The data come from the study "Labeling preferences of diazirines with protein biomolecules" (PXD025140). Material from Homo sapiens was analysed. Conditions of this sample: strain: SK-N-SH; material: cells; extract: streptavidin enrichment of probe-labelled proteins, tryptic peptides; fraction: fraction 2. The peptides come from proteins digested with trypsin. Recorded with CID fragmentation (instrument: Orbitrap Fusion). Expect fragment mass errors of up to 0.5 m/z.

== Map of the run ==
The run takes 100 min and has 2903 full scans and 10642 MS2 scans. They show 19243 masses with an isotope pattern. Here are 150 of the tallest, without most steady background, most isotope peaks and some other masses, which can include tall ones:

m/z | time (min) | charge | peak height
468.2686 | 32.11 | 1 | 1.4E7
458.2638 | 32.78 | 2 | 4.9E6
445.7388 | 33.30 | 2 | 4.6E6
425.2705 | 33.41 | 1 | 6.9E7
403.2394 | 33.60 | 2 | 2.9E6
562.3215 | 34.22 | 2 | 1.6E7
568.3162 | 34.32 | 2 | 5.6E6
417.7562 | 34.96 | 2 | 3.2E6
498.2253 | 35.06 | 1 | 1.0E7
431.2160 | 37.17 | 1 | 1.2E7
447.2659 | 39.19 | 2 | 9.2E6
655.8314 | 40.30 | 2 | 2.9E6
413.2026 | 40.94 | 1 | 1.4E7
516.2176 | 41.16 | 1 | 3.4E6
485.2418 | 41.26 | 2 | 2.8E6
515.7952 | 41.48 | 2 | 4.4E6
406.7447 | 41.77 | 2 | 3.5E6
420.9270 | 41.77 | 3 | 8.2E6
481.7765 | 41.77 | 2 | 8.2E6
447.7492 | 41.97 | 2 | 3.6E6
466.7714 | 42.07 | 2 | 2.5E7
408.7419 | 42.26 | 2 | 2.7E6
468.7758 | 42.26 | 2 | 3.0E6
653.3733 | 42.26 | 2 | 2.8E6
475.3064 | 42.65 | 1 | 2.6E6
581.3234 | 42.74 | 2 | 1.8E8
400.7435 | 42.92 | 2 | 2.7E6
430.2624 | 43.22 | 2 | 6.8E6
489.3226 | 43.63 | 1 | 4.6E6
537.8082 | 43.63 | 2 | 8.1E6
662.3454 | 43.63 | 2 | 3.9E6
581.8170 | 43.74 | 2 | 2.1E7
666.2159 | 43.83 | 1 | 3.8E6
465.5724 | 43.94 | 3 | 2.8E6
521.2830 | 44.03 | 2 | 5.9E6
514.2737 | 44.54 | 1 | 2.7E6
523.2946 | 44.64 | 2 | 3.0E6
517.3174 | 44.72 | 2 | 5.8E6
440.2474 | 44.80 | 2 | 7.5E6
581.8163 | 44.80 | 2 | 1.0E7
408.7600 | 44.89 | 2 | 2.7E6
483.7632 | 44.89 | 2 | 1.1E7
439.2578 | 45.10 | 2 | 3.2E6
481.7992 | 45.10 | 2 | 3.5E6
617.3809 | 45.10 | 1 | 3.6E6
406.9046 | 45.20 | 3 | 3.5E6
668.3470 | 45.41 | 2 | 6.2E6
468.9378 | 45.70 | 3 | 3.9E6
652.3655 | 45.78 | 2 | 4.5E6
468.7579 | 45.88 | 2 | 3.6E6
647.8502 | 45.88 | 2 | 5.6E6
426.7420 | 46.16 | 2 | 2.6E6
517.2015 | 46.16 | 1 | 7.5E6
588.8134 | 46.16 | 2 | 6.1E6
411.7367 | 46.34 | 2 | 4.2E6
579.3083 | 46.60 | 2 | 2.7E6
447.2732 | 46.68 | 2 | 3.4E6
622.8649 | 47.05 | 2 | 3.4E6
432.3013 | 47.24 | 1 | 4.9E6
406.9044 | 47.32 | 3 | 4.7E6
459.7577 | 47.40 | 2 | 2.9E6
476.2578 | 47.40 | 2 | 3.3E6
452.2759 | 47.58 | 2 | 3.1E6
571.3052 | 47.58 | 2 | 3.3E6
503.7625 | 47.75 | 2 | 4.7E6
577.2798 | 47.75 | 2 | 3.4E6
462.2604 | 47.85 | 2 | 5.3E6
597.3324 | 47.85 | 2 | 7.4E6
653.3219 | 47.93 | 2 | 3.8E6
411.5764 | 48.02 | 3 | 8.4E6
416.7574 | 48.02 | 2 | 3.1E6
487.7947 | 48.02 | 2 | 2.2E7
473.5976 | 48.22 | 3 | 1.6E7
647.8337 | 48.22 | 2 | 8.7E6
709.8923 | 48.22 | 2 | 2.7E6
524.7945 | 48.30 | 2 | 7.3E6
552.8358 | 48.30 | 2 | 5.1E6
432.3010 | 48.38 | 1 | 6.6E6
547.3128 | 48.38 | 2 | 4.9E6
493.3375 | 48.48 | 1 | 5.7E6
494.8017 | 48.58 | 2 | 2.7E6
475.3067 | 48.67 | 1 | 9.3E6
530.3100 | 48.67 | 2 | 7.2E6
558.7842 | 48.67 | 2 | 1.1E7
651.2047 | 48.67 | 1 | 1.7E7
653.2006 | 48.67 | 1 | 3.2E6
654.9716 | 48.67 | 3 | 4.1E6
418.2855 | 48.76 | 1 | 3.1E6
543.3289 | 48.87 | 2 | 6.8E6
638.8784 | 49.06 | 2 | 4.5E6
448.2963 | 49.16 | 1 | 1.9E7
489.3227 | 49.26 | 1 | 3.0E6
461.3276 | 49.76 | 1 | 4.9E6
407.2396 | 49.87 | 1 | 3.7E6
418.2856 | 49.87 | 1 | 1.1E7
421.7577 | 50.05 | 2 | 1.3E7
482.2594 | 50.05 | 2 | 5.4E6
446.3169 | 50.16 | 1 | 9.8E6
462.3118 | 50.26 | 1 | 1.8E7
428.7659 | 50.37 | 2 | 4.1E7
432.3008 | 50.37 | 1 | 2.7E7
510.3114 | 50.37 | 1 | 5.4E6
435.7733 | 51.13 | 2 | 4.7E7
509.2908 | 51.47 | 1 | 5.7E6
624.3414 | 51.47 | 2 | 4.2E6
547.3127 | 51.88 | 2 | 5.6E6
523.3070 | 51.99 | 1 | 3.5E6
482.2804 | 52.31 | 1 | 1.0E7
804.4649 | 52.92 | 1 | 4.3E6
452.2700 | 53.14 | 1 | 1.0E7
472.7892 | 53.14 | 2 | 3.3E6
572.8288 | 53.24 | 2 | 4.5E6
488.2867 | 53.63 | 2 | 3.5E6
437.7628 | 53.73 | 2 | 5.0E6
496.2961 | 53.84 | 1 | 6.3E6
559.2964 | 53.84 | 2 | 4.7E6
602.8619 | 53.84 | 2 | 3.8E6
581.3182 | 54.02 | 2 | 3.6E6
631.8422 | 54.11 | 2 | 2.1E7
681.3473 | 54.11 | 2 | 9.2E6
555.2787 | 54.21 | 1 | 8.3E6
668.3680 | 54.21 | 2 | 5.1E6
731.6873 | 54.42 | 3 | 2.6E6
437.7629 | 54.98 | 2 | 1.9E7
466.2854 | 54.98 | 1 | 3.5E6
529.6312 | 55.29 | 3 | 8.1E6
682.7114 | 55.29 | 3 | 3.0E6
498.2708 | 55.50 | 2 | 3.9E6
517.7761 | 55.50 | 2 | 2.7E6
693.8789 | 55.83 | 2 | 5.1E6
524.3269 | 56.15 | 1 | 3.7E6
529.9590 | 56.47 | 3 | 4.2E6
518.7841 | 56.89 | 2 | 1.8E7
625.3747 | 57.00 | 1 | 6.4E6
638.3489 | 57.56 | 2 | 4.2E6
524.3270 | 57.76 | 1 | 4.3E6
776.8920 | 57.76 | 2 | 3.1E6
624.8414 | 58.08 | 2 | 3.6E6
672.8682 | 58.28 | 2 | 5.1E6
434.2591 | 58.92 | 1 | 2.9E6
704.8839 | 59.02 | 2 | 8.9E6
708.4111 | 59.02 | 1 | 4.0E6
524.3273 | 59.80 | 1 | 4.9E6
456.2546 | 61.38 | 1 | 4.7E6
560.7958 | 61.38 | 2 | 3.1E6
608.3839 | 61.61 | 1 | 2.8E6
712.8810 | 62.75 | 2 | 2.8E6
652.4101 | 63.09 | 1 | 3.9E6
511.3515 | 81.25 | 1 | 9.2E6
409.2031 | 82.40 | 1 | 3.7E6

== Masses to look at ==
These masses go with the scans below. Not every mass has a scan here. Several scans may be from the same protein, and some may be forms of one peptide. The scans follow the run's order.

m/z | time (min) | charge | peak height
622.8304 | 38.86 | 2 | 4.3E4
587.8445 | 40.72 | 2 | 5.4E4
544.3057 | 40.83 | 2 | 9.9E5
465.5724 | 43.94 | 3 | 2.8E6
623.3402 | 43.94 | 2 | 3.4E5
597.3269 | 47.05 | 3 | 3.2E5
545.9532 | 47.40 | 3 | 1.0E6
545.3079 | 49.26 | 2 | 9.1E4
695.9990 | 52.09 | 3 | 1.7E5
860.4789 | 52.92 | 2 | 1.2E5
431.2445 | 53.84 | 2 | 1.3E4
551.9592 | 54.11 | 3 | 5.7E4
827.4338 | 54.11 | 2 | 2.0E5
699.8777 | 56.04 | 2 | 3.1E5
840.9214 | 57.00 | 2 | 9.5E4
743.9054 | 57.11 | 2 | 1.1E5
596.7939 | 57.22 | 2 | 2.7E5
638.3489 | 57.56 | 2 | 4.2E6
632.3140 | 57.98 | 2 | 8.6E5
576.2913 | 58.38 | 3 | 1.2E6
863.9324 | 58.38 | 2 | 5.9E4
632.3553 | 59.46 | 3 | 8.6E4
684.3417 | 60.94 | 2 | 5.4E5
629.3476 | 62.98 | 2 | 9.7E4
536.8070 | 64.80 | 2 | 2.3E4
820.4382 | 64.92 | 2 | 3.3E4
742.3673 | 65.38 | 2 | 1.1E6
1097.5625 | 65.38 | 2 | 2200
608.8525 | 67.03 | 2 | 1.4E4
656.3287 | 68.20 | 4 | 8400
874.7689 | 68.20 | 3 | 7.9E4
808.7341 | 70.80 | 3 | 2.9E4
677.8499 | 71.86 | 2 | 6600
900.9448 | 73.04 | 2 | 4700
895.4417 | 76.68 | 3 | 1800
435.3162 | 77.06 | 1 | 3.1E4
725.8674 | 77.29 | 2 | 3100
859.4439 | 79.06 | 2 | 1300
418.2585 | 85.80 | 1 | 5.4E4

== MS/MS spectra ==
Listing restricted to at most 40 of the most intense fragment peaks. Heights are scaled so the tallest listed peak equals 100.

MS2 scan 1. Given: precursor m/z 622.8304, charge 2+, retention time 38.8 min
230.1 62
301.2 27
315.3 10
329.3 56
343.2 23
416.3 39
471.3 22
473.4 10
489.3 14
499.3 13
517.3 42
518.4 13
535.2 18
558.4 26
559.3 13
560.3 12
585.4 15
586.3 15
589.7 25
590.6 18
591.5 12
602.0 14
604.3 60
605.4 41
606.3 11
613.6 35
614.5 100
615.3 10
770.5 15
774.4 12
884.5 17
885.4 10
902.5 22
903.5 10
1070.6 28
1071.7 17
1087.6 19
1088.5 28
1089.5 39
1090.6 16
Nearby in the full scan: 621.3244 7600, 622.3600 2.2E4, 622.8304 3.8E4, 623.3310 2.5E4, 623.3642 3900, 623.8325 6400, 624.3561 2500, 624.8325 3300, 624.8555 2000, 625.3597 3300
Suggested sequence: [TMT6plex]-LQNGQNGER 0.99
From: Secretogranin-2 (SCG2, P13521)
Interpreted peaks: 774.4 [y7]; 902.5 [y8 +Q]; 343.2 [b1 +[TMT6plex]-L]; 471.3 [b2 +Q]; 585.4 [b3 +N]; 770.5 [b5 +GQ]; 884.5 [b6 +N]; 1070.6 [b8 +GE]; 315.3 [a1]; 613.6 [precursor-H2O^2+]; 903.5 [y8 iso1]; 1071.7 [b8 iso1]

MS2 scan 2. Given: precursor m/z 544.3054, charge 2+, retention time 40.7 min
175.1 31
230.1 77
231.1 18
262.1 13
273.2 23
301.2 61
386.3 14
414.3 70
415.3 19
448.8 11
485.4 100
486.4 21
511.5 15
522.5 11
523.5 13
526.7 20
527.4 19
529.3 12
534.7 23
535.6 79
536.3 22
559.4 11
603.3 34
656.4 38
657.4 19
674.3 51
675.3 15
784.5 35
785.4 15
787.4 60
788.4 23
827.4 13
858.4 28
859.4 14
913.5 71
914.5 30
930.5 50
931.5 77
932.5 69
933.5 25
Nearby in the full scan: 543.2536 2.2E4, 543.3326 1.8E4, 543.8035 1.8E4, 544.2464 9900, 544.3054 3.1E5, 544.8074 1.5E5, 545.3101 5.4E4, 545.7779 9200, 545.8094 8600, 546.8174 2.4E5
Suggested sequence: [TMT6plex]-ALAGNQER 0.99
From: Alpha-2-macroglobulin (A2M, Q7SIH1, Bos taurus), a common contaminant
Interpreted peaks: 175.1 [y1 +R]; 603.3 [y5]; 674.3 [y6 +A]; 787.4 [y7 +L]; 301.2 [b1 +[TMT6plex]-A]; 414.3 [b2 +L]; 485.4 [b3 +A]; 656.4 [b5 +GN]; 784.5 [b6 +Q]; 913.5 [b7 +E]; 529.3 [y4-NH3]; 273.2 [a1]; 386.3 [a2]; 535.6 [precursor-H2O^2+]; 415.3 [b2 iso1]; 486.4 [b3 iso1]; 657.4 [b5 iso1]; 675.3 [y6 iso1]; 785.4 [b6 iso1]; 788.4 [y7 iso1]; 914.5 [b7 iso1]

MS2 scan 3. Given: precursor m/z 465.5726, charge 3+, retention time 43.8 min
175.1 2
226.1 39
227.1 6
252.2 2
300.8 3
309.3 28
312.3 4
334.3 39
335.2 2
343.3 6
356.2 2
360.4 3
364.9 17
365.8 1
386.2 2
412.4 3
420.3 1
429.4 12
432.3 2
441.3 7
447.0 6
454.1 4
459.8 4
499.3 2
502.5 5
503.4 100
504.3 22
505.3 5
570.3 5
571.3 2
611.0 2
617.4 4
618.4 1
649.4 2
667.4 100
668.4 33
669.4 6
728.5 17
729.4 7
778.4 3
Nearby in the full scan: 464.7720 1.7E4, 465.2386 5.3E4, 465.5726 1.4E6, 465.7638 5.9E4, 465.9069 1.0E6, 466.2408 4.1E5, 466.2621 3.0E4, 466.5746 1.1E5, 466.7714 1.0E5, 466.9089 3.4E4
Suggested sequence: [TMT6plex]-IC[Carbamidomethyl]PQPEEHR 0.99
From: Alpha-2-macroglobulin (A2M, Q7SIH1, Bos taurus), a common contaminant
Interpreted peaks: 312.3 [y2 +HR]; 441.3 [y3 +E]; 570.3 [y4 +E]; 667.4 [y5 +P]; 334.3 [y5^2+]; 447.0 [y7^2+ +PQ]; 343.3 [b1 +[TMT6plex]-I]; 503.4 [b2 +C[Carbamidomethyl]]; 728.5 [b4 +PQ]; 364.9 [b4^2+]; 778.4 [y6-NH3]; 504.3 [b2 iso1]; 571.3 [y4 iso1]; 668.4 [y5 iso1]; 729.4 [b4 iso1]

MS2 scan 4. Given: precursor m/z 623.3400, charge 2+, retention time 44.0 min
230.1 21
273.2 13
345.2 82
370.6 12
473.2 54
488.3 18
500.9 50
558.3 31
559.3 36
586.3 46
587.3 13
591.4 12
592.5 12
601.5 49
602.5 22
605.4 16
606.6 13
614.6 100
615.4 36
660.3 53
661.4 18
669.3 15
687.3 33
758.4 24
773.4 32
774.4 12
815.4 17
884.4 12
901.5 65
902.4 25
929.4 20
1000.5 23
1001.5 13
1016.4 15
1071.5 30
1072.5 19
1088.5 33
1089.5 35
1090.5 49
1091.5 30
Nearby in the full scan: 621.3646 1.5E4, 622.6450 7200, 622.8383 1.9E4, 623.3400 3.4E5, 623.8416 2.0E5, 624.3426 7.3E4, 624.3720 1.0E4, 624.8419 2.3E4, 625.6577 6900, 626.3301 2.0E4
Suggested sequence: [TMT6plex]-DQITAGNAAR 0.99
From: Bifunctional phosphoribosylaminoimidazole carboxylase/phosphoribosylaminoimidazole succinocarboxamide synthetase (PAICS, P22234)
Interpreted peaks: 488.3 [y5]; 559.3 [y6 +A]; 660.3 [y7 +T]; 773.4 [y8 +I]; 901.5 [y9 +Q]; 345.2 [b1 +[TMT6plex]-D]; 473.2 [b2 +Q]; 586.3 [b3 +I]; 687.3 [b4 +T]; 758.4 [b5 +A]; 815.4 [b6 +G]; 929.4 [b7 +N]; 1000.5 [b8 +A]; 1071.5 [b9 +A]; 884.4 [y9-NH3]; 669.3 [b4-H2O]; 558.3 [a3]; 614.6 [precursor-H2O^2+]; 587.3 [b3 iso1]; 661.4 [y7 iso1]; 774.4 [y8 iso1]; 902.4 [y9 iso1]; 1001.5 [b8 iso1]; 1072.5 [b9 iso1]

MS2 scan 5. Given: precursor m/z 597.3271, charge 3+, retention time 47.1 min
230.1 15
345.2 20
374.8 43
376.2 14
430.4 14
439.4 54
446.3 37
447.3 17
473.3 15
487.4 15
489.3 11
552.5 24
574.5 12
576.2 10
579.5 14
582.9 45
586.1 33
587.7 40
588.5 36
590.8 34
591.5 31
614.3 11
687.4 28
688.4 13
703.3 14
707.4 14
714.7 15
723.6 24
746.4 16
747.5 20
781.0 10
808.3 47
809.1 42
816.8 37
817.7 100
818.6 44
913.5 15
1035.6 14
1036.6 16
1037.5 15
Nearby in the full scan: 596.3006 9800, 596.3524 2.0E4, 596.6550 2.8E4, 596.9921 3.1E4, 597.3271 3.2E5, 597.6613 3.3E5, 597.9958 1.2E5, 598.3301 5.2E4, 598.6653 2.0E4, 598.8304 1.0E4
Suggested sequence: [TMT6plex]-DQLTPEESK[TMT6plex]ER 0.99
From: Calumenin (CALU, O43852)
Interpreted peaks: 374.8 [y4^2+]; 439.4 [y5^2+ +E]; 552.5 [y7^2+ +PE]; 723.6 [y10^2+ +QLT]; 345.2 [b1 +[TMT6plex]-D]; 473.3 [b2 +Q]; 586.1 [b3 +L]; 687.4 [b4 +T]; 913.5 [b6 +PE]; 808.3 [b10^2+]; 430.4 [y5-H2O^2+]; 591.5 [precursor-H2O^3+]; 688.4 [b4 iso1]

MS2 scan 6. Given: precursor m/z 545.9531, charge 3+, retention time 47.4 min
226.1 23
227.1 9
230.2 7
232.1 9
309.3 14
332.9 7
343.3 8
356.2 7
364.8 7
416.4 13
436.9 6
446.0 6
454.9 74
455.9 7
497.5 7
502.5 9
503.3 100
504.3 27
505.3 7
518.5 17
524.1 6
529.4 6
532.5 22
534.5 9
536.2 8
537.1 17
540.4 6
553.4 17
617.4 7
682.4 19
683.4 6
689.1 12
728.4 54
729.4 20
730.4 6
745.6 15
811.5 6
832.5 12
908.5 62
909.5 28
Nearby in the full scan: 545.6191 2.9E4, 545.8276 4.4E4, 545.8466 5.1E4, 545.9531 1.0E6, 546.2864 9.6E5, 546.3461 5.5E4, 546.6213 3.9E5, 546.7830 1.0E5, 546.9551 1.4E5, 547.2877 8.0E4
Against scan 3, this peptide measures about 241.14 Da heavier. Shared peaks include scan 3's b1, b2 and b4. Shifted by that mass, divided by the ion's charge: scan 3's y2 to 553.4 (y4 here), y3 to 682.4 (y5 here), y4 to 811.5 (y6 here), y5 to 908.5 (y7 here), y5^2+ to 454.9 (y7^2+ here).
Suggested sequence: [TMT6plex]-IC[Carbamidomethyl]PQPEEHRIQ 0.99
From: Alpha-2-macroglobulin (A2M, Q7SIH1, Bos taurus), a common contaminant
Interpreted peaks: 416.4 [y3 +RIQ]; 553.4 [y4 +H]; 682.4 [y5 +E]; 811.5 [y6 +E]; 908.5 [y7 +P]; 454.9 [y7^2+]; 343.3 [b1 +[TMT6plex]-I]; 503.3 [b2 +C[Carbamidomethyl]]; 728.4 [b4 +PQ]; 689.1 [b9^2+]; 745.6 [b10^2+ +I]; 332.9 [y5-H2O^2+]; 504.3 [b2 iso1]; 683.4 [y5 iso1]; 729.4 [b4 iso1]; 909.5 [y7 iso1]

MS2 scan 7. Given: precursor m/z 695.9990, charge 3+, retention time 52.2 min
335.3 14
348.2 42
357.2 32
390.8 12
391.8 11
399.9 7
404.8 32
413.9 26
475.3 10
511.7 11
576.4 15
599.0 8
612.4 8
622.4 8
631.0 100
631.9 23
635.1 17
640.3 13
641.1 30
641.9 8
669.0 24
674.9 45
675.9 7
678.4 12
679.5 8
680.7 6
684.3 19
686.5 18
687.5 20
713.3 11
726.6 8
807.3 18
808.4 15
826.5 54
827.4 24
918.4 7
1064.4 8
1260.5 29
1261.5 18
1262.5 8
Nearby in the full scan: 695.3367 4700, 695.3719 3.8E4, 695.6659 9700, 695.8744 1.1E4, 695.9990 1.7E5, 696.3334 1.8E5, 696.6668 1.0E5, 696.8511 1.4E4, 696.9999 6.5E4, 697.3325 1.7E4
Suggested sequence: [TMT6plex]-SGTHTLPVEQGDM[Oxidation]QGHF 0.95
From: Alpha-2-macroglobulin (A2M, Q7SIH1, Bos taurus), a common contaminant
Interpreted peaks: 635.1 [y5]; 807.3 [y7 +GD]; 1064.4 [y9 +EQ]; 1260.5 [y11 +PV]; 631.0 [y11^2+]; 687.5 [y12^2+ +L]; 475.3 [b3 +[TMT6plex]-SGT]; 612.4 [b4 +H]; 713.3 [b5 +T]; 357.2 [b5^2+]; 826.5 [b6 +L]; 413.9 [b6^2+]; 511.7 [b8^2+ +PV]; 576.4 [b9^2+ +E]; 640.3 [b10^2+ +Q]; 669.0 [b11^2+ +G]; 726.6 [b12^2+ +D]; 918.4 [y8-NH3]; 678.4 [y12-H2O^2+]; 827.4 [b6 iso1]; 1261.5 [y11 iso1]

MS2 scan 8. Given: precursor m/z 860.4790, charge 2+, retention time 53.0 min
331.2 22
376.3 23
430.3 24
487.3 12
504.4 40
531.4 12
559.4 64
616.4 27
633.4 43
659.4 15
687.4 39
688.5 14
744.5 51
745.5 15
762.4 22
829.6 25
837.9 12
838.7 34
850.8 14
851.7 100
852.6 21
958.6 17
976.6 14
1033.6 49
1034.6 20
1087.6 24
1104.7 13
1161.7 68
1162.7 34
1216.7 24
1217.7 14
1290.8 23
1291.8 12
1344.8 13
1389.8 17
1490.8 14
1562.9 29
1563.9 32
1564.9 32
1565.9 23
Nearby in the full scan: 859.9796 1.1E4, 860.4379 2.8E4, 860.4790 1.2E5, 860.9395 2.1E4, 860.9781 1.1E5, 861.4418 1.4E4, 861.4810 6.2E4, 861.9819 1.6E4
Suggested sequence: [TMT6plex]-TVEGAGLTEEQK[TMT6plex] 0.99
From: Protein-glutamine gamma-glutamyltransferase 2 (TGM2, P21980)
Interpreted peaks: 376.3 [y1 +K[TMT6plex]]; 504.4 [y2 +Q]; 633.4 [y3 +E]; 762.4 [y4 +E]; 976.6 [y6 +LT]; 1033.6 [y7 +G]; 1104.7 [y8 +A]; 1161.7 [y9 +G]; 1290.8 [y10 +E]; 1389.8 [y11 +V]; 331.2 [b1 +[TMT6plex]-T]; 430.3 [b2 +V]; 559.4 [b3 +E]; 616.4 [b4 +G]; 687.4 [b5 +A]; 744.5 [b6 +G]; 958.6 [b8 +LT]; 1087.6 [b9 +E]; 1216.7 [b10 +E]; 1344.8 [b11 +Q]; 487.3 [y2-NH3]; 531.4 [a3]; 659.4 [a5]; 851.7 [precursor-H2O^2+]; 688.5 [b5 iso1]; 1034.6 [y7 iso1]; 1162.7 [y9 iso1]; 1217.7 [b10 iso1]; 1291.8 [y10 iso1]

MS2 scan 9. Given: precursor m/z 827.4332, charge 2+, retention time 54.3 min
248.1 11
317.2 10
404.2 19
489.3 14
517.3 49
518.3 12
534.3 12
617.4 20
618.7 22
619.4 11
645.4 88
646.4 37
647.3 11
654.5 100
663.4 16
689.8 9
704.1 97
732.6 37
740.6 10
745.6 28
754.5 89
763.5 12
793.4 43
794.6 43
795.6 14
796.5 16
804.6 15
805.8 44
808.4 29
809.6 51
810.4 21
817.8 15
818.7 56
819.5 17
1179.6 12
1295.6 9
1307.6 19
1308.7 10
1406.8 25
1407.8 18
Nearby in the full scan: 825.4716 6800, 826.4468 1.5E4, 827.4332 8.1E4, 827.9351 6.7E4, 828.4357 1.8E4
Suggested sequence: [TMT6plex]-EYRDLTTAGAVTQ 0.99
From: Large ribosomal subunit protein eL20 (RPL18A, Q02543)
Interpreted peaks: 248.1 [y2 +TQ]; 1295.6 [y12]; 793.4 [b4]; 1179.6 [b8]; 1307.6 [b10 +GA]; 654.5 [b10^2+]; 1406.8 [b11 +V]; 704.1 [b11^2+]; 754.5 [b12^2+ +T]; 818.7 [precursor-H2O^2+]; 1308.7 [b10 iso1]; 1407.8 [b11 iso1]

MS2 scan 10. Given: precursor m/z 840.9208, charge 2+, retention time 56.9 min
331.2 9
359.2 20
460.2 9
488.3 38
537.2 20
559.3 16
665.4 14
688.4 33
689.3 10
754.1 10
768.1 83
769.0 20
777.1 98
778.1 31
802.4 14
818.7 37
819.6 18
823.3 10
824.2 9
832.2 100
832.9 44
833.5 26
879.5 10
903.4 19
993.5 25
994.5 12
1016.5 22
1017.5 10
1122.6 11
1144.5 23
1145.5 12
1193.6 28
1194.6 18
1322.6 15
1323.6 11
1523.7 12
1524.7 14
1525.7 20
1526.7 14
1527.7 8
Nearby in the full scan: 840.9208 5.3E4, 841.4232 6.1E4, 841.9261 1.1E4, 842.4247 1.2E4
Suggested sequence: [TMT6plex]-EEAENTLQSFRQ 0.99
From: Vimentin (VIM, P08670)
Interpreted peaks: 537.2 [y4]; 665.4 [y5 +Q]; 879.5 [y7 +TL]; 993.5 [y8 +N]; 1122.6 [y9 +E]; 1193.6 [y10 +A]; 1322.6 [y11 +E]; 359.2 [b1 +[TMT6plex]-E]; 488.3 [b2 +E]; 559.3 [b3 +A]; 688.4 [b4 +E]; 802.4 [b5 +N]; 903.4 [b6 +T]; 1016.5 [b7 +L]; 1144.5 [b8 +Q]; 768.1 [b11^2+ +SFR]; 331.2 [a1]; 460.2 [a2]; 832.2 [precursor-H2O^2+]; 689.3 [b4 iso1]; 994.5 [y8 iso1]; 1017.5 [b7 iso1]; 1145.5 [b8 iso1]; 1194.6 [y10 iso1]; 1323.6 [y11 iso1]

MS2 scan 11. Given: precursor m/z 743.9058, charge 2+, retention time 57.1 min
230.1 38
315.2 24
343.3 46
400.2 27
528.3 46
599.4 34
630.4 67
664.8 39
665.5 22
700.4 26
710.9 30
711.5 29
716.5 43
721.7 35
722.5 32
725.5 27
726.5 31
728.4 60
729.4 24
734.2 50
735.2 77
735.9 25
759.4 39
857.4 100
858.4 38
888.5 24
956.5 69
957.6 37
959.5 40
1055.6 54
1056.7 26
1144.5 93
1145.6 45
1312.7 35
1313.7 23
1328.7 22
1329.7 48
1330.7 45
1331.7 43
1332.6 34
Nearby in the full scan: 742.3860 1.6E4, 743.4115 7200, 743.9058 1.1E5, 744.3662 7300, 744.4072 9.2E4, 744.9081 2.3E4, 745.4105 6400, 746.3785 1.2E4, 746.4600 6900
Suggested sequence: [TMT6plex]-LGQAEEVVQER 0.99
From: T-complex protein 1 subunit alpha (TCP1, P17987)
Interpreted peaks: 630.4 [y5]; 759.4 [y6 +E]; 888.5 [y7 +E]; 959.5 [y8 +A]; 1144.5 [y10 +GQ]; 343.3 [b1 +[TMT6plex]-L]; 400.2 [b2 +G]; 528.3 [b3 +Q]; 599.4 [b4 +A]; 728.4 [b5 +E]; 857.4 [b6 +E]; 956.5 [b7 +V]; 1055.6 [b8 +V]; 1312.7 [b10 +QE]; 711.5 [b5-NH3]; 315.2 [a1]; 700.4 [a5]; 735.2 [precursor-H2O^2+]; 729.4 [b5 iso1]; 858.4 [b6 iso1]; 957.6 [b7 iso1]; 1056.7 [b8 iso1]; 1145.6 [y10 iso1]; 1313.7 [b10 iso1]

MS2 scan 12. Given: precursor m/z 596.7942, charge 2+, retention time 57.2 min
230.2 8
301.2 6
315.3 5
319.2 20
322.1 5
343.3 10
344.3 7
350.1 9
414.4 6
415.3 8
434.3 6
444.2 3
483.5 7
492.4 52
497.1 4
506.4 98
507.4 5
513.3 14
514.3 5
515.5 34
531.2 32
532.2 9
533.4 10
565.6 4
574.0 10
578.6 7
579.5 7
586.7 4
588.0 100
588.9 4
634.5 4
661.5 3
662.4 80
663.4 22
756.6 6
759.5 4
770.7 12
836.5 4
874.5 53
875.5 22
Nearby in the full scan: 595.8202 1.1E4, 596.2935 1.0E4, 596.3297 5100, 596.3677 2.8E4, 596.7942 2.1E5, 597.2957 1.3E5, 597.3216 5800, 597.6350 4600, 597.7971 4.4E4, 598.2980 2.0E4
Suggested sequence: [TMT6plex]-GFVEPDHY 0.99
From: Transferrin receptor protein 1 (TFRC, P02786)
Interpreted peaks: 319.2 [y2 +HY]; 531.2 [y4 +PD]; 533.4 [b3 +[TMT6plex]-GFV]; 662.4 [b4 +E]; 759.5 [b5 +P]; 874.5 [b6 +D]; 506.4 [b7^2+ +H]; 301.2 [y2-H2O]; 513.3 [y4-H2O]; 515.5 [b3-H2O]; 634.5 [a4]; 588.0 [precursor-H2O^2+]; 514.3 [y4-H2O iso1]; 532.2 [y4 iso1]; 663.4 [b4 iso1]; 875.5 [b6 iso1]

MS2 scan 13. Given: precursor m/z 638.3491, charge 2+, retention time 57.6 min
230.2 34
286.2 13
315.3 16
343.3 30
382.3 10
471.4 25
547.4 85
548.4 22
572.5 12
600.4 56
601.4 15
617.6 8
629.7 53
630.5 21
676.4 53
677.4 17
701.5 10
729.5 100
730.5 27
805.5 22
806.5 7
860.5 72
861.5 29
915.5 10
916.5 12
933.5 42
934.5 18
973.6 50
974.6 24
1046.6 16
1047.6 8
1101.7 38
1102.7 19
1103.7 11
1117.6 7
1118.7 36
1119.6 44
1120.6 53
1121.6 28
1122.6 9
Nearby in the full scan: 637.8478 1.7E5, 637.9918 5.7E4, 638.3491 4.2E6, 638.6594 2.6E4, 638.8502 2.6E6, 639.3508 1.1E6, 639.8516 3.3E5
Suggested sequence: [TMT6plex]-LQEEMLQR 0.99
From: Vimentin (VIM, P08670)
Interpreted peaks: 547.4 [y4]; 676.4 [y5 +E]; 805.5 [y6 +E]; 933.5 [y7 +Q]; 343.3 [b1 +[TMT6plex]-L]; 471.4 [b2 +Q]; 600.4 [b3 +E]; 729.5 [b4 +E]; 860.5 [b5 +M]; 973.6 [b6 +L]; 1101.7 [b7 +Q]; 286.2 [y2-NH3]; 915.5 [y7-H2O]; 916.5 [y7-NH3]; 315.3 [a1]; 572.5 [a3]; 701.5 [a4]; 629.7 [precursor-H2O^2+]; 548.4 [y4 iso1]; 601.4 [b3 iso1]; 677.4 [y5 iso1]; 730.5 [b4 iso1]; 806.5 [y6 iso1]; 861.5 [b5 iso1]; 934.5 [y7 iso1]; 974.6 [b6 iso1]; 1102.7 [b7 iso1]

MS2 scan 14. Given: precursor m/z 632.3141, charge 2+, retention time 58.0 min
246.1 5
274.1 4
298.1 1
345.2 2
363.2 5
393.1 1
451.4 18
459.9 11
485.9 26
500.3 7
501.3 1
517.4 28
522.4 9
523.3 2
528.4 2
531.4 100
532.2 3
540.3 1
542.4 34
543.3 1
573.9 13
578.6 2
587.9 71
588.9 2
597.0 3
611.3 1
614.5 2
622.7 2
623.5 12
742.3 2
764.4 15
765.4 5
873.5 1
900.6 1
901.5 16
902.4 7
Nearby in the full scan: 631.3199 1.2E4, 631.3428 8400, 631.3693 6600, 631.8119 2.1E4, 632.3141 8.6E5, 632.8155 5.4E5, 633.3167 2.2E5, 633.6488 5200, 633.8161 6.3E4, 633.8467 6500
Suggested sequence: [TMT6plex]-YEIEHC[Carbamidomethyl]LA 0.99
From: Alpha-2-macroglobulin (A2M, Q7SIH1, Bos taurus), a common contaminant
Interpreted peaks: 363.2 [y3 +C[Carbamidomethyl]LA]; 500.3 [y4 +H]; 522.4 [b2 +[TMT6plex]-YE]; 764.4 [b4 +IE]; 901.5 [b5 +H]; 451.4 [b5^2+]; 531.4 [b6^2+ +C[Carbamidomethyl]]; 587.9 [b7^2+ +L]; 623.5 [precursor-H2O^2+]; 501.3 [y4 iso1]; 523.3 [b2 iso1]; 765.4 [b4 iso1]; 902.4 [b5 iso1]

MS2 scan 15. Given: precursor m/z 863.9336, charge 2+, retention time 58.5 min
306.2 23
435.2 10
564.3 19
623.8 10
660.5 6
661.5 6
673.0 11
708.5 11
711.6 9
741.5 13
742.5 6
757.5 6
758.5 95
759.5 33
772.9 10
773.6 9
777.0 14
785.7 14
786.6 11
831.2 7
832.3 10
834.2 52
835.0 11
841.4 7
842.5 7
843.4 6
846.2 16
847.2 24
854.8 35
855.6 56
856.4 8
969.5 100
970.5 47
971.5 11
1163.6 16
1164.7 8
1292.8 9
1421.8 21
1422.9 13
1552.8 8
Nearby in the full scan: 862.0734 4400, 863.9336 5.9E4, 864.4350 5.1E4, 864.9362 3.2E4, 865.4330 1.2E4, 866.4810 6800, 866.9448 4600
Suggested sequence: [TMT6plex]-SRLGDLYEEEMR 0.99
From: Vimentin (VIM, P08670)
Interpreted peaks: 306.2 [y2 +MR]; 435.2 [y3 +E]; 564.3 [y4 +E]; 969.5 [y7 +LYE]; 758.5 [b5]; 1163.6 [b8 +LYE]; 1292.8 [b9 +E]; 1421.8 [b10 +E]; 711.6 [b10^2+]; 1552.8 [b11 +M]; 777.0 [b11^2+]; 741.5 [b5-NH3]; 854.8 [precursor-H2O^2+]; 742.5 [b5-NH3 iso1]; 759.5 [b5 iso1]; 970.5 [y7 iso1]; 1164.7 [b8 iso1]; 1422.9 [b10 iso1]

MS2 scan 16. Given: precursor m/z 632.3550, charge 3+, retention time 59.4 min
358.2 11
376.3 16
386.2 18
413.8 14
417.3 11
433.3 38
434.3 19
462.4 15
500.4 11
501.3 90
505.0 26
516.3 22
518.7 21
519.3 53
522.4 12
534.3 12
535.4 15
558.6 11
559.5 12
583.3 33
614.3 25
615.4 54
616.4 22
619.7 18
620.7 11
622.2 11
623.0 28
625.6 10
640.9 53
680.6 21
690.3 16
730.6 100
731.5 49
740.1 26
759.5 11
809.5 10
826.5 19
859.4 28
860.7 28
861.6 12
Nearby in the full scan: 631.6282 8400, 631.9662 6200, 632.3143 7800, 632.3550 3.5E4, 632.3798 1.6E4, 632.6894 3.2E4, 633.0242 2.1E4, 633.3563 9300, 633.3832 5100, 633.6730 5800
Suggested sequence: [TMT6plex]-RASPAGGPLEDVVIER 0.99
From: Peptidyl-prolyl cis-trans isomerase FKBP10 (FKBP10, Q96AY3)
Interpreted peaks: 417.3 [y3 +IER]; 516.3 [y4 +V]; 615.4 [y5 +V]; 859.4 [y7 +ED]; 535.4 [y9^2+ +PL]; 386.2 [b1 +[TMT6plex]-R]; 826.5 [b7]; 413.8 [b7^2+]; 462.4 [b8^2+ +P]; 583.3 [b10^2+ +LE]; 640.9 [b11^2+ +D]; 740.1 [b13^2+ +VV]; 809.5 [b7-NH3]; 358.2 [a1]; 616.4 [y5 iso1]

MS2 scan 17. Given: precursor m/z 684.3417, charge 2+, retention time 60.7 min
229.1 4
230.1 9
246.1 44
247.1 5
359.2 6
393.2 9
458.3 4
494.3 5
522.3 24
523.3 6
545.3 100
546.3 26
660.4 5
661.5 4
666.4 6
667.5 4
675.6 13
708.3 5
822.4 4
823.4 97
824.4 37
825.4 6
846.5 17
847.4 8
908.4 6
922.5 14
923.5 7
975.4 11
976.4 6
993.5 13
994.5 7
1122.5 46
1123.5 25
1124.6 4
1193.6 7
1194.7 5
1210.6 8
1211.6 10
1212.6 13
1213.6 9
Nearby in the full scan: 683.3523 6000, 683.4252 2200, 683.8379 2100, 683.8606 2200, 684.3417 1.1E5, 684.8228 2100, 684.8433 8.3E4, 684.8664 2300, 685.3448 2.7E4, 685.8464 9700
Suggested sequence: [TMT6plex]-YEWDVAEAR 0.99
From: Elongation factor 2 (EEF2, P13639)
Interpreted peaks: 246.1 [y2 +AR]; 545.3 [y5 +VAE]; 660.4 [y6 +D]; 846.5 [y7 +W]; 975.4 [y8 +E]; 393.2 [b1 +[TMT6plex]-Y]; 522.3 [b2 +E]; 708.3 [b3 +W]; 823.4 [b4 +D]; 922.5 [b5 +V]; 993.5 [b6 +A]; 1122.5 [b7 +E]; 1193.6 [b8 +A]; 229.1 [y2-NH3]; 494.3 [a2]; 675.6 [precursor-H2O^2+]; 523.3 [b2 iso1]; 546.3 [y5 iso1]; 824.4 [b4 iso1]; 847.4 [y7 iso1]; 923.5 [b5 iso1]; 976.4 [y8 iso1]; 994.5 [b6 iso1]; 1123.5 [b7 iso1]; 1194.7 [b8 iso1]

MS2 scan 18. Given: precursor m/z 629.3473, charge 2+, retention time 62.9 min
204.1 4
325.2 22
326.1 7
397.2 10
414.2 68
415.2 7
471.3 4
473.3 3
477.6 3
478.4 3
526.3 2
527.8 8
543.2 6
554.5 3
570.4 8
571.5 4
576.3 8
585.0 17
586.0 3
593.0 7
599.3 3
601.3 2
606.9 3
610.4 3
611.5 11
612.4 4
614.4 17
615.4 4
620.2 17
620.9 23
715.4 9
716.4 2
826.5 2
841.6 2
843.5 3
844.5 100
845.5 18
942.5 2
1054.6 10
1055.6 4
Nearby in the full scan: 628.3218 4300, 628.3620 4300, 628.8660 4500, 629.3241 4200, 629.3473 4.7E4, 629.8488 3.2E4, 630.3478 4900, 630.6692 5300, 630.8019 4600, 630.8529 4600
Suggested sequence: [TMT6plex]-AEALTEPLNA 0.90
From: CKLF-like MARVEL transmembrane domain-containing protein 6 (CMTM6, Q9NX76)
Interpreted peaks: 204.1 [y2 +NA]; 414.2 [y4 +PL]; 543.2 [y5 +E]; 614.4 [b4]; 715.4 [b5 +T]; 844.5 [b6 +E]; 1054.6 [b8 +PL]; 397.2 [y4-NH3]; 526.3 [y5-NH3]; 826.5 [b6-H2O]; 473.3 [a3]; 620.2 [precursor-H2O^2+]; 415.2 [y4 iso1]; 615.4 [b4 iso1]; 716.4 [b5 iso1]; 845.5 [b6 iso1]; 1055.6 [b8 iso1]

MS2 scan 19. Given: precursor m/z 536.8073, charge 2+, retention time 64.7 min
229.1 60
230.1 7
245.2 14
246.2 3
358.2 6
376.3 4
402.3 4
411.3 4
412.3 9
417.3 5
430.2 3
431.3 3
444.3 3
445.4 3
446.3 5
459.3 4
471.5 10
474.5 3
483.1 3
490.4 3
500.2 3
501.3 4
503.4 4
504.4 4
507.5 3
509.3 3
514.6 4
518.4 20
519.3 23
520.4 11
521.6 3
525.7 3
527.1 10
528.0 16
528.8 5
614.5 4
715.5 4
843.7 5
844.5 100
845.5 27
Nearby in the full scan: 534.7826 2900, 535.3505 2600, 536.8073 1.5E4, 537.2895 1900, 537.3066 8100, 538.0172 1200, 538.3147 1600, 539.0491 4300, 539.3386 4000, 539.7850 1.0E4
Relative to scan 18, the neutral mass is about 185.08 Da lighter. Shared peaks include scan 18's b4, b5 and b6. Moved by the same mass: that scan's y4 to 229.1 (y2 here), y5 to 358.2 (y3 here).
Suggested sequence: [TMT6plex]-AEALTEPL 0.98
From: CKLF-like MARVEL transmembrane domain-containing protein 6 (CMTM6, Q9NX76)
Interpreted peaks: 229.1 [y2 +PL]; 358.2 [y3 +E]; 459.3 [y4 +T]; 430.2 [b2 +[TMT6plex]-AE]; 501.3 [b3 +A]; 614.5 [b4 +L]; 715.5 [b5 +T]; 844.5 [b6 +E]; 412.3 [b2-H2O]; 402.3 [a2]; 528.0 [precursor-H2O^2+]; 845.5 [b6 iso1]

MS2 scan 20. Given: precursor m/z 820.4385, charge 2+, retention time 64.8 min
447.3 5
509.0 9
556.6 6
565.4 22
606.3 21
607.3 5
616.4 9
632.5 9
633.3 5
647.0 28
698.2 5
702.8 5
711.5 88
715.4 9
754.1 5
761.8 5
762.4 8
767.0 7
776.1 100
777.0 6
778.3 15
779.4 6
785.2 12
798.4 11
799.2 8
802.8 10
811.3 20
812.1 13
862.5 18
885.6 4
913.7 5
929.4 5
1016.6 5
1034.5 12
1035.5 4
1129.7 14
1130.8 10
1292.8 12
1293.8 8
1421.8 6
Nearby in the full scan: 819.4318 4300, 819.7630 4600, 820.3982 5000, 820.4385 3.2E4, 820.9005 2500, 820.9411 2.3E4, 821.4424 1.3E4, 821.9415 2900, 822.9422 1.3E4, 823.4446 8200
Suggested sequence: [TMT6plex]-RTEVLTSLYEEA 0.99
From: Alpha-2-macroglobulin (A2M, Q7SIH1, Bos taurus), a common contaminant
Interpreted peaks: 616.4 [b3 +[TMT6plex]-RTE]; 715.4 [b4 +V]; 929.4 [b6 +LT]; 1016.6 [b7 +S]; 509.0 [b7^2+]; 1129.7 [b8 +L]; 565.4 [b8^2+]; 1292.8 [b9 +Y]; 647.0 [b9^2+]; 1421.8 [b10 +E]; 776.1 [b11^2+ +E]; 606.3 [y5-H2O]; 711.5 [b10^2+ or y6]; 811.3 [precursor-H2O^2+]; 1130.8 [b8 iso1]; 1293.8 [b9 iso1]

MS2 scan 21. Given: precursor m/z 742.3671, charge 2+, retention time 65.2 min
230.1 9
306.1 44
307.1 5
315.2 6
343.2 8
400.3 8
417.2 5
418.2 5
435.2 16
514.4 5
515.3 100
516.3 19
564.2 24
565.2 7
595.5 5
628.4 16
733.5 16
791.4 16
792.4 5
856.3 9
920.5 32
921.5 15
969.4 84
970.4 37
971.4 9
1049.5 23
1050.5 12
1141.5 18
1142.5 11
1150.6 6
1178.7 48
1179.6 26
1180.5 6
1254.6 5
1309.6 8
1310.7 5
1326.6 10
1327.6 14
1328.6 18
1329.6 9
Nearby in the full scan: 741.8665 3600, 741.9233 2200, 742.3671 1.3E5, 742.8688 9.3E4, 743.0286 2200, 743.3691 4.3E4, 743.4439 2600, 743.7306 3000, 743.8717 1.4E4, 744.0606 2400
Compared with scan 15, the neutral mass is about 243.13 Da lighter. Recurring here: scan 15's y2, y3, y4 and y7. Shifted by that mass: scan 15's b5 to 515.3 (b3 here), b8 to 920.5 (b6 here), b9 to 1049.5 (b7 here), b10 to 1178.7 (b8 here), b11 to 1309.6 (b9 here).
Suggested sequence: [TMT6plex]-LGDLYEEEMR 0.99
From: Vimentin (VIM, P08670)
Interpreted peaks: 306.1 [y2 +MR]; 435.2 [y3 +E]; 564.2 [y4 +E]; 856.3 [y6 +YE]; 969.4 [y7 +L]; 1141.5 [y9 +GD]; 343.2 [b1 +[TMT6plex]-L]; 400.3 [b2 +G]; 515.3 [b3 +D]; 628.4 [b4 +L]; 791.4 [b5 +Y]; 920.5 [b6 +E]; 1049.5 [b7 +E]; 1178.7 [b8 +E]; 1309.6 [b9 +M]; 417.2 [y3-H2O]; 418.2 [y3-NH3]; 315.2 [a1]; 1150.6 [a8]; 733.5 [precursor-H2O^2+]; 516.3 [b3 iso1]; 565.2 [y4 iso1]; 792.4 [b5 iso1]; 921.5 [b6 iso1]; 970.4 [y7 iso1]; 1050.5 [b7 iso1]; 1142.5 [y9 iso1]; 1179.6 [b8 iso1]; 1310.7 [b9 iso1]

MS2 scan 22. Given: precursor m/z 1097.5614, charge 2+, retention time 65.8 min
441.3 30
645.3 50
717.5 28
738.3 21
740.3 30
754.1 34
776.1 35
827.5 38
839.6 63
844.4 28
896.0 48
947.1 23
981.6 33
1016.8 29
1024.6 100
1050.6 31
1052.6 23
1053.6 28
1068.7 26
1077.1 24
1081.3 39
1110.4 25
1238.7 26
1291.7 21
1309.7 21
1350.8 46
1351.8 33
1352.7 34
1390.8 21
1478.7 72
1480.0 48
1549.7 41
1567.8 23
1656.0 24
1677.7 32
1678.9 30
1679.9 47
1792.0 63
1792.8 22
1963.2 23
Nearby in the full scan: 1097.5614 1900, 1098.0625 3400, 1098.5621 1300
Suggested sequence: [TMT6plex]-LHEEEIQELQAQIQEQ 0.80
From: Vimentin (VIM, P08670), if the peptide is right
Interpreted peaks: 645.3 [y5]; 844.4 [y7 +QA]; 738.3 [b4]; 1350.8 [b9]; 1478.7 [b10 +Q]; 1549.7 [b11 +A]; 1677.7 [b12 +Q]; 839.6 [b12^2+]; 896.0 [b13^2+ +I]; 1024.6 [b15^2+ +QE]; 1309.7 [y11-H2O]; 1567.8 [y13-H2O]; 1351.8 [b9 iso1]

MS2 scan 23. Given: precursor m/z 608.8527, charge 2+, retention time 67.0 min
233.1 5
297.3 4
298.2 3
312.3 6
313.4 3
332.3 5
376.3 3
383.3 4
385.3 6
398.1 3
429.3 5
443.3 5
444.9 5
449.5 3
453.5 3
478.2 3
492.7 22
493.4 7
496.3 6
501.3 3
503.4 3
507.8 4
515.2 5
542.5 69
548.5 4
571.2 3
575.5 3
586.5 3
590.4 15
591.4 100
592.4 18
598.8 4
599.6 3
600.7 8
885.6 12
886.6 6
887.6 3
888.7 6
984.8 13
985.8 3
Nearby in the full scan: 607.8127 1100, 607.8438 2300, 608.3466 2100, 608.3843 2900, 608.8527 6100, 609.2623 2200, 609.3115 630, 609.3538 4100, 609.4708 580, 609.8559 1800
Suggested sequence: [TMT6plex]-VTDGALVVVD 0.60
From: Elongation factor 2 (EEF2, P13639), if the peptide is right
Interpreted peaks: 233.1 [y2 +VD]; 332.3 [y3 +V]; 888.7 [y9]; 885.6 [b7]; 984.8 [b8 +V]; 600.7 [precursor-NH3^2+]; 886.6 [b7 iso1]; 985.8 [b8 iso1]

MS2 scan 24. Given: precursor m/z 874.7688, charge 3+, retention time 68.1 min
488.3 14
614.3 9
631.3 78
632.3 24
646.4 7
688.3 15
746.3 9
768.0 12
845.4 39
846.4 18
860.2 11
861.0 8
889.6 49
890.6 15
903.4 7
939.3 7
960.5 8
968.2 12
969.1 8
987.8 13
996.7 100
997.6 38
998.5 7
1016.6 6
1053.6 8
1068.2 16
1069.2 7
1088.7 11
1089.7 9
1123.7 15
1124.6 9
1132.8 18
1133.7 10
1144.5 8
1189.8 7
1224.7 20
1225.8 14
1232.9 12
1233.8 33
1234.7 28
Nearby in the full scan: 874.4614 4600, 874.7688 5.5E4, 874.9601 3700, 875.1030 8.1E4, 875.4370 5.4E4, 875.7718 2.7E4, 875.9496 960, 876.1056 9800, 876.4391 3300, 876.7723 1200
Against scan 10, this peptide measures about 941.46 Da heavier. Shared peaks include scan 10's b2, b4, b6, b7, b8 and b11^2+.
Suggested sequence: [TMT6plex]-EEAENTLQSFRQDVDNASLAR 0.99
From: Vimentin (VIM, P08670)
Interpreted peaks: 631.3 [y6]; 746.3 [y7 +D]; 845.4 [y8 +V]; 960.5 [y9 +D]; 1088.7 [y10 +Q]; 860.2 [y15^2+]; 968.2 [y17^2+ +NT]; 1068.2 [y19^2+ +AE]; 488.3 [b2 +[TMT6plex]-EE]; 688.3 [b4 +AE]; 903.4 [b6 +NT]; 1016.6 [b7 +L]; 1144.5 [b8 +Q]; 768.0 [b11^2+ +SFR]; 889.6 [b13^2+ +QD]; 939.3 [b14^2+ +V]; 996.7 [b15^2+ +D]; 1053.6 [b16^2+ +N]; 1224.7 [b20^2+]; 1123.7 [b18-H2O^2+ or y20-H2O^2+]; 1132.8 [y20^2+ or b18^2+]; 632.3 [y6 iso1]; 846.4 [y8 iso1]

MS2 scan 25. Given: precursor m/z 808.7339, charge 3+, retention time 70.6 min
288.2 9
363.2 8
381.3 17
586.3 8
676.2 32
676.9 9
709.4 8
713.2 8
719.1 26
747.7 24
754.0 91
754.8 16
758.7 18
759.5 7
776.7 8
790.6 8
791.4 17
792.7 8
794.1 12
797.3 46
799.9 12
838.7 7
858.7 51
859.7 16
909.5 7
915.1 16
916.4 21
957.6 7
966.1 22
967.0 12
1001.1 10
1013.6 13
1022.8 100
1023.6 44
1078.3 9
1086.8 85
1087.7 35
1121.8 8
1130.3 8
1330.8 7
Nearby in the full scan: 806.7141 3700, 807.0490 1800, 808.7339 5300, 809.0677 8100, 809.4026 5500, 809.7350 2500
Suggested sequence: [TMT6plex]-LQEEMLQREEAENTLQSF 0.90
From: Vimentin (VIM, P08670)
Interpreted peaks: 381.3 [y3 +QSF]; 709.4 [y6 +NTL]; 909.5 [y8 +AE]; 758.7 [b10^2+]; 794.1 [b11^2+ +A]; 858.7 [b12^2+ +E]; 966.1 [b14^2+ +NT]; 1022.8 [b15^2+ +L]; 1086.8 [b16^2+ +Q]; 1130.3 [b17^2+ +S]; 363.2 [y3-H2O]; 1013.6 [b15-H2O^2+]

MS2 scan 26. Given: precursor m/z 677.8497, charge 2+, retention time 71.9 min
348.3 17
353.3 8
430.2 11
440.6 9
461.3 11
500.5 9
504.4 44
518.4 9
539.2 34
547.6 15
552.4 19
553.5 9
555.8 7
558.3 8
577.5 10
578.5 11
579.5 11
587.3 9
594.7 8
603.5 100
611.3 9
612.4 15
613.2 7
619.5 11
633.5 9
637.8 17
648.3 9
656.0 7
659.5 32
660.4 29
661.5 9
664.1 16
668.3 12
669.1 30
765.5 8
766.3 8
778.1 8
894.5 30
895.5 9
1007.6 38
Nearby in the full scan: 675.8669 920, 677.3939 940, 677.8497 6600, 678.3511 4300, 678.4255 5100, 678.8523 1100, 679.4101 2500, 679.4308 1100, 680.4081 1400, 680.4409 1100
Suggested sequence: [TMT6plex]-FAESTEISEL 0.99
From: Thioredoxin domain-containing protein 12 (TXNDC12, O95881)
Interpreted peaks: 348.3 [y3 +SEL]; 461.3 [y4 +I]; 577.5 [b3 +[TMT6plex]-FAE]; 765.5 [b5 +ST]; 894.5 [b6 +E]; 1007.6 [b7 +I]; 669.1 [precursor-H2O^2+]; 895.5 [b6 iso1]

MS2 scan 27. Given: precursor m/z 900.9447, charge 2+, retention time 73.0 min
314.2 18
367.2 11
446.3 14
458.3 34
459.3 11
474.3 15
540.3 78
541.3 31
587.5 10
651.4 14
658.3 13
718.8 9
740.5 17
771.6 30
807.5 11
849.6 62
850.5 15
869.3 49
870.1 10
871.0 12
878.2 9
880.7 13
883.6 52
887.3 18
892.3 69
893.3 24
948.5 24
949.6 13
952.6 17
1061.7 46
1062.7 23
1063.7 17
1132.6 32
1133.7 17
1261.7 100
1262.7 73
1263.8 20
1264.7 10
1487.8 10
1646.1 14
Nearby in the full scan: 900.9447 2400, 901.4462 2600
Suggested sequence: [TMT6plex]-IDFEDVIAEPEGTH 0.99
From: Caveolin-1 (CAV1, Q03135)
Interpreted peaks: 314.2 [y3 +GTH]; 540.3 [y5 +PE]; 740.5 [y7 +AE]; 952.6 [y9 +VI]; 458.3 [b2 +[TMT6plex]-ID]; 849.6 [b5 +FED]; 948.5 [b6 +V]; 1061.7 [b7 +I]; 1132.6 [b8 +A]; 1261.7 [b9 +E]; 1487.8 [b11 +PE]; 1646.1 [b13 +GT]; 651.4 [y6-H2O]; 587.5 [b3-H2O]; 892.3 [precursor-H2O^2+]; 459.3 [b2 iso1]; 541.3 [y5 iso1]; 850.5 [b5 iso1]; 949.6 [b6 iso1]; 1062.7 [b7 iso1]; 1133.7 [b8 iso1]; 1262.7 [b9 iso1]

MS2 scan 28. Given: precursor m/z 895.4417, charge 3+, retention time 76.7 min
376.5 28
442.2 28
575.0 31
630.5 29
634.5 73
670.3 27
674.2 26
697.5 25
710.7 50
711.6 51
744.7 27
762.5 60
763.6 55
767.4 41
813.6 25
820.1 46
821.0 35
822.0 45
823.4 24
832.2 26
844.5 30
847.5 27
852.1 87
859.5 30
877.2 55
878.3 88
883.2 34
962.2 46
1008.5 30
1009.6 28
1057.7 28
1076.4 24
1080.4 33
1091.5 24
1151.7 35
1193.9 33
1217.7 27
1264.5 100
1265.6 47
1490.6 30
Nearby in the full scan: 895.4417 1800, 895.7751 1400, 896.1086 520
Suggested sequence: [TMT6plex]-TFNEDEGELPEWFVQEEK[TMT6plex] 0.90
From: pre-rRNA 2'-O-ribose RNA methyltransferase FTSJ3 (FTSJ3, Q8IY81)
Interpreted peaks: 376.5 [y1 +K[TMT6plex]]; 634.5 [y3 +EE]; 762.5 [y4 +Q]; 1008.5 [y6 +FV]; 710.7 [y9^2+ +PEW]; 767.4 [y10^2+ +L]; 832.2 [y11^2+ +E]; 1151.7 [b8]; 1264.5 [b9 +L]; 1490.6 [b11 +PE]; 962.2 [b14^2+ +WFV]; 844.5 [y5-NH3]; 823.4 [y11-NH3^2+ or y11-H2O^2+]; 1265.6 [b9 iso1]

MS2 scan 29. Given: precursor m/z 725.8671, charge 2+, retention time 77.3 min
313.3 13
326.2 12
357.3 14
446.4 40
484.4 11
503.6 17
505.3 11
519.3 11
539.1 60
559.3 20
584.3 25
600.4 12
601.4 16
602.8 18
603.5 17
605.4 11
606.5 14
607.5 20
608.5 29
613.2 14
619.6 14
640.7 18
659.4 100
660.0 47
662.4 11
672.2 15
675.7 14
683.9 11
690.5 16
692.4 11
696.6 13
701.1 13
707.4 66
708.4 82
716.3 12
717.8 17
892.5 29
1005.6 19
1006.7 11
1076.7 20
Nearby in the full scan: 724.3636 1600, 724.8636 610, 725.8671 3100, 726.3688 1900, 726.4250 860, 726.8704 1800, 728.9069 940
Suggested sequence: [TMT6plex]-SEMESVLAQLD 0.65
From: Glycine--tRNA ligase (GARS1, P41250), if the peptide is right
Interpreted peaks: 892.5 [b6]; 1076.7 [b8 +LA]; 357.3 [y3-H2O]; 446.4 [y4 or b2]; 559.3 [y5 or b3-H2O]; 1005.6 [y9 or b7]

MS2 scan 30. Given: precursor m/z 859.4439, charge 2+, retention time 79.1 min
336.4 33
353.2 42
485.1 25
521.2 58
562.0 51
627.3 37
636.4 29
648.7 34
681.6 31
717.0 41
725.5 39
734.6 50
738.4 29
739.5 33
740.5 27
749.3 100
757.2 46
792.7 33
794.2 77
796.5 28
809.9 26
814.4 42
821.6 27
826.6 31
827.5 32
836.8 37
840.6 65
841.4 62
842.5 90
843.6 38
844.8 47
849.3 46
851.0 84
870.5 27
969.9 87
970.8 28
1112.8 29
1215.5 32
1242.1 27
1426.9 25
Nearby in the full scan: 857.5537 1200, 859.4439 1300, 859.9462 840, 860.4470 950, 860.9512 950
Suggested sequence: [TMT6plex]-EIVLADVIDNDSW 0.75
From: Bifunctional phosphoribosylaminoimidazole carboxylase/phosphoribosylaminoimidazole succinocarboxamide synthetase (PAICS, P22234), if the peptide is right
Interpreted peaks: 521.2 [y4]; 636.4 [y5 +D]; 749.3 [y6 +I]; 870.5 [b6]; 1426.9 [b11]; 738.4 [b5-NH3]

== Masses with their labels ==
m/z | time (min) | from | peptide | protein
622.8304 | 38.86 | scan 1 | [TMT6plex]-LQNGQNGER | SCG2
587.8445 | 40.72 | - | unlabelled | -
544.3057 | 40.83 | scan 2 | [TMT6plex]-ALAGNQER | A2M of Bos taurus, a contaminant
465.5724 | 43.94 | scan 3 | [TMT6plex]-IC[Carbamidomethyl]PQPEEHR | A2M of Bos taurus, a contaminant
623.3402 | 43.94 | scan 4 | [TMT6plex]-DQITAGNAAR | PAICS
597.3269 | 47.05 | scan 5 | [TMT6plex]-DQLTPEESK[TMT6plex]ER | CALU
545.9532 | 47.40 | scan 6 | [TMT6plex]-IC[Carbamidomethyl]PQPEEHRIQ | A2M of Bos taurus, a contaminant
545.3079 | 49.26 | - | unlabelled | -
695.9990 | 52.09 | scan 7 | [TMT6plex]-SGTHTLPVEQGDM[Oxidation]QGHF | A2M of Bos taurus, a contaminant
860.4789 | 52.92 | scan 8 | [TMT6plex]-TVEGAGLTEEQK[TMT6plex] | TGM2
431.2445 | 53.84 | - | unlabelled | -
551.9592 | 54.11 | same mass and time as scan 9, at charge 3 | [TMT6plex]-EYRDLTTAGAVTQ | RPL18A
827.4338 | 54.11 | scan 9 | [TMT6plex]-EYRDLTTAGAVTQ | RPL18A
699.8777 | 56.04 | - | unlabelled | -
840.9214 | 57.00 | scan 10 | [TMT6plex]-EEAENTLQSFRQ | VIM
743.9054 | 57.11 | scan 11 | [TMT6plex]-LGQAEEVVQER | TCP1
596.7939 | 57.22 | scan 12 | [TMT6plex]-GFVEPDHY | TFRC
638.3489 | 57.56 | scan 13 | [TMT6plex]-LQEEMLQR | VIM
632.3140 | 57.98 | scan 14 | [TMT6plex]-YEIEHC[Carbamidomethyl]LA | A2M of Bos taurus, a contaminant
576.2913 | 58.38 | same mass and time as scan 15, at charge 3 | [TMT6plex]-SRLGDLYEEEMR | VIM
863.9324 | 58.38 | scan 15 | [TMT6plex]-SRLGDLYEEEMR | VIM
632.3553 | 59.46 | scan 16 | [TMT6plex]-RASPAGGPLEDVVIER | FKBP10
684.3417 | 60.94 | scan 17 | [TMT6plex]-YEWDVAEAR | EEF2
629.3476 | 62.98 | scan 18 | [TMT6plex]-AEALTEPLNA | CMTM6
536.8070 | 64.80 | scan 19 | [TMT6plex]-AEALTEPL | CMTM6
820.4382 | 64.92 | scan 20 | [TMT6plex]-RTEVLTSLYEEA | A2M of Bos taurus, a contaminant
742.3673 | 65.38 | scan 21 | [TMT6plex]-LGDLYEEEMR | VIM
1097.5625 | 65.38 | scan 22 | [TMT6plex]-LHEEEIQELQAQIQEQ (uncertain) | VIM, if the peptide is right
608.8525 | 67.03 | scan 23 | [TMT6plex]-VTDGALVVVD (uncertain) | EEF2, if the peptide is right
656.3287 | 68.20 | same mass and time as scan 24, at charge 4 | [TMT6plex]-EEAENTLQSFRQDVDNASLAR | VIM
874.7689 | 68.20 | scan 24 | [TMT6plex]-EEAENTLQSFRQDVDNASLAR | VIM
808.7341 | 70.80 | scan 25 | [TMT6plex]-LQEEMLQREEAENTLQSF | VIM
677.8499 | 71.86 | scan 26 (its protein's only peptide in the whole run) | [TMT6plex]-FAESTEISEL | TXNDC12 (rests on one peptide)
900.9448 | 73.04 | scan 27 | [TMT6plex]-IDFEDVIAEPEGTH | CAV1
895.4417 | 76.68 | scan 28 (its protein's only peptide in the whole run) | [TMT6plex]-TFNEDEGELPEWFVQEEK[TMT6plex] | FTSJ3 (rests on one peptide)
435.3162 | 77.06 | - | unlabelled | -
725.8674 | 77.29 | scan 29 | [TMT6plex]-SEMESVLAQLD (uncertain) | GARS1, if the peptide is right
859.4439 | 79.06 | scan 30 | [TMT6plex]-EIVLADVIDNDSW (uncertain) | PAICS, if the peptide is right
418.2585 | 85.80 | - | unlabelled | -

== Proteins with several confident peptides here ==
- Scans 2, 3, 6, 7, 14 and 20: 6 peptides of Alpha-2-macroglobulin (A2M, Q7SIH1, Bos taurus), a common contaminant. These scans cover residues 508-524, 558-565, 690-700 and 1192-1211 of its 1510 residues.
- Scans 10, 13, 15, 21, 24 and 25: 6 peptides of Vimentin (VIM, P08670). These scans cover residues 144-155 and 189-217 of its 466 residues. Scan 22 may belong here too.
- Scans 18 and 19: 2 peptides of CKLF-like MARVEL transmembrane domain-containing protein 6 (CMTM6, Q9NX76). These scans cover residues 174-183 of its 183 residues.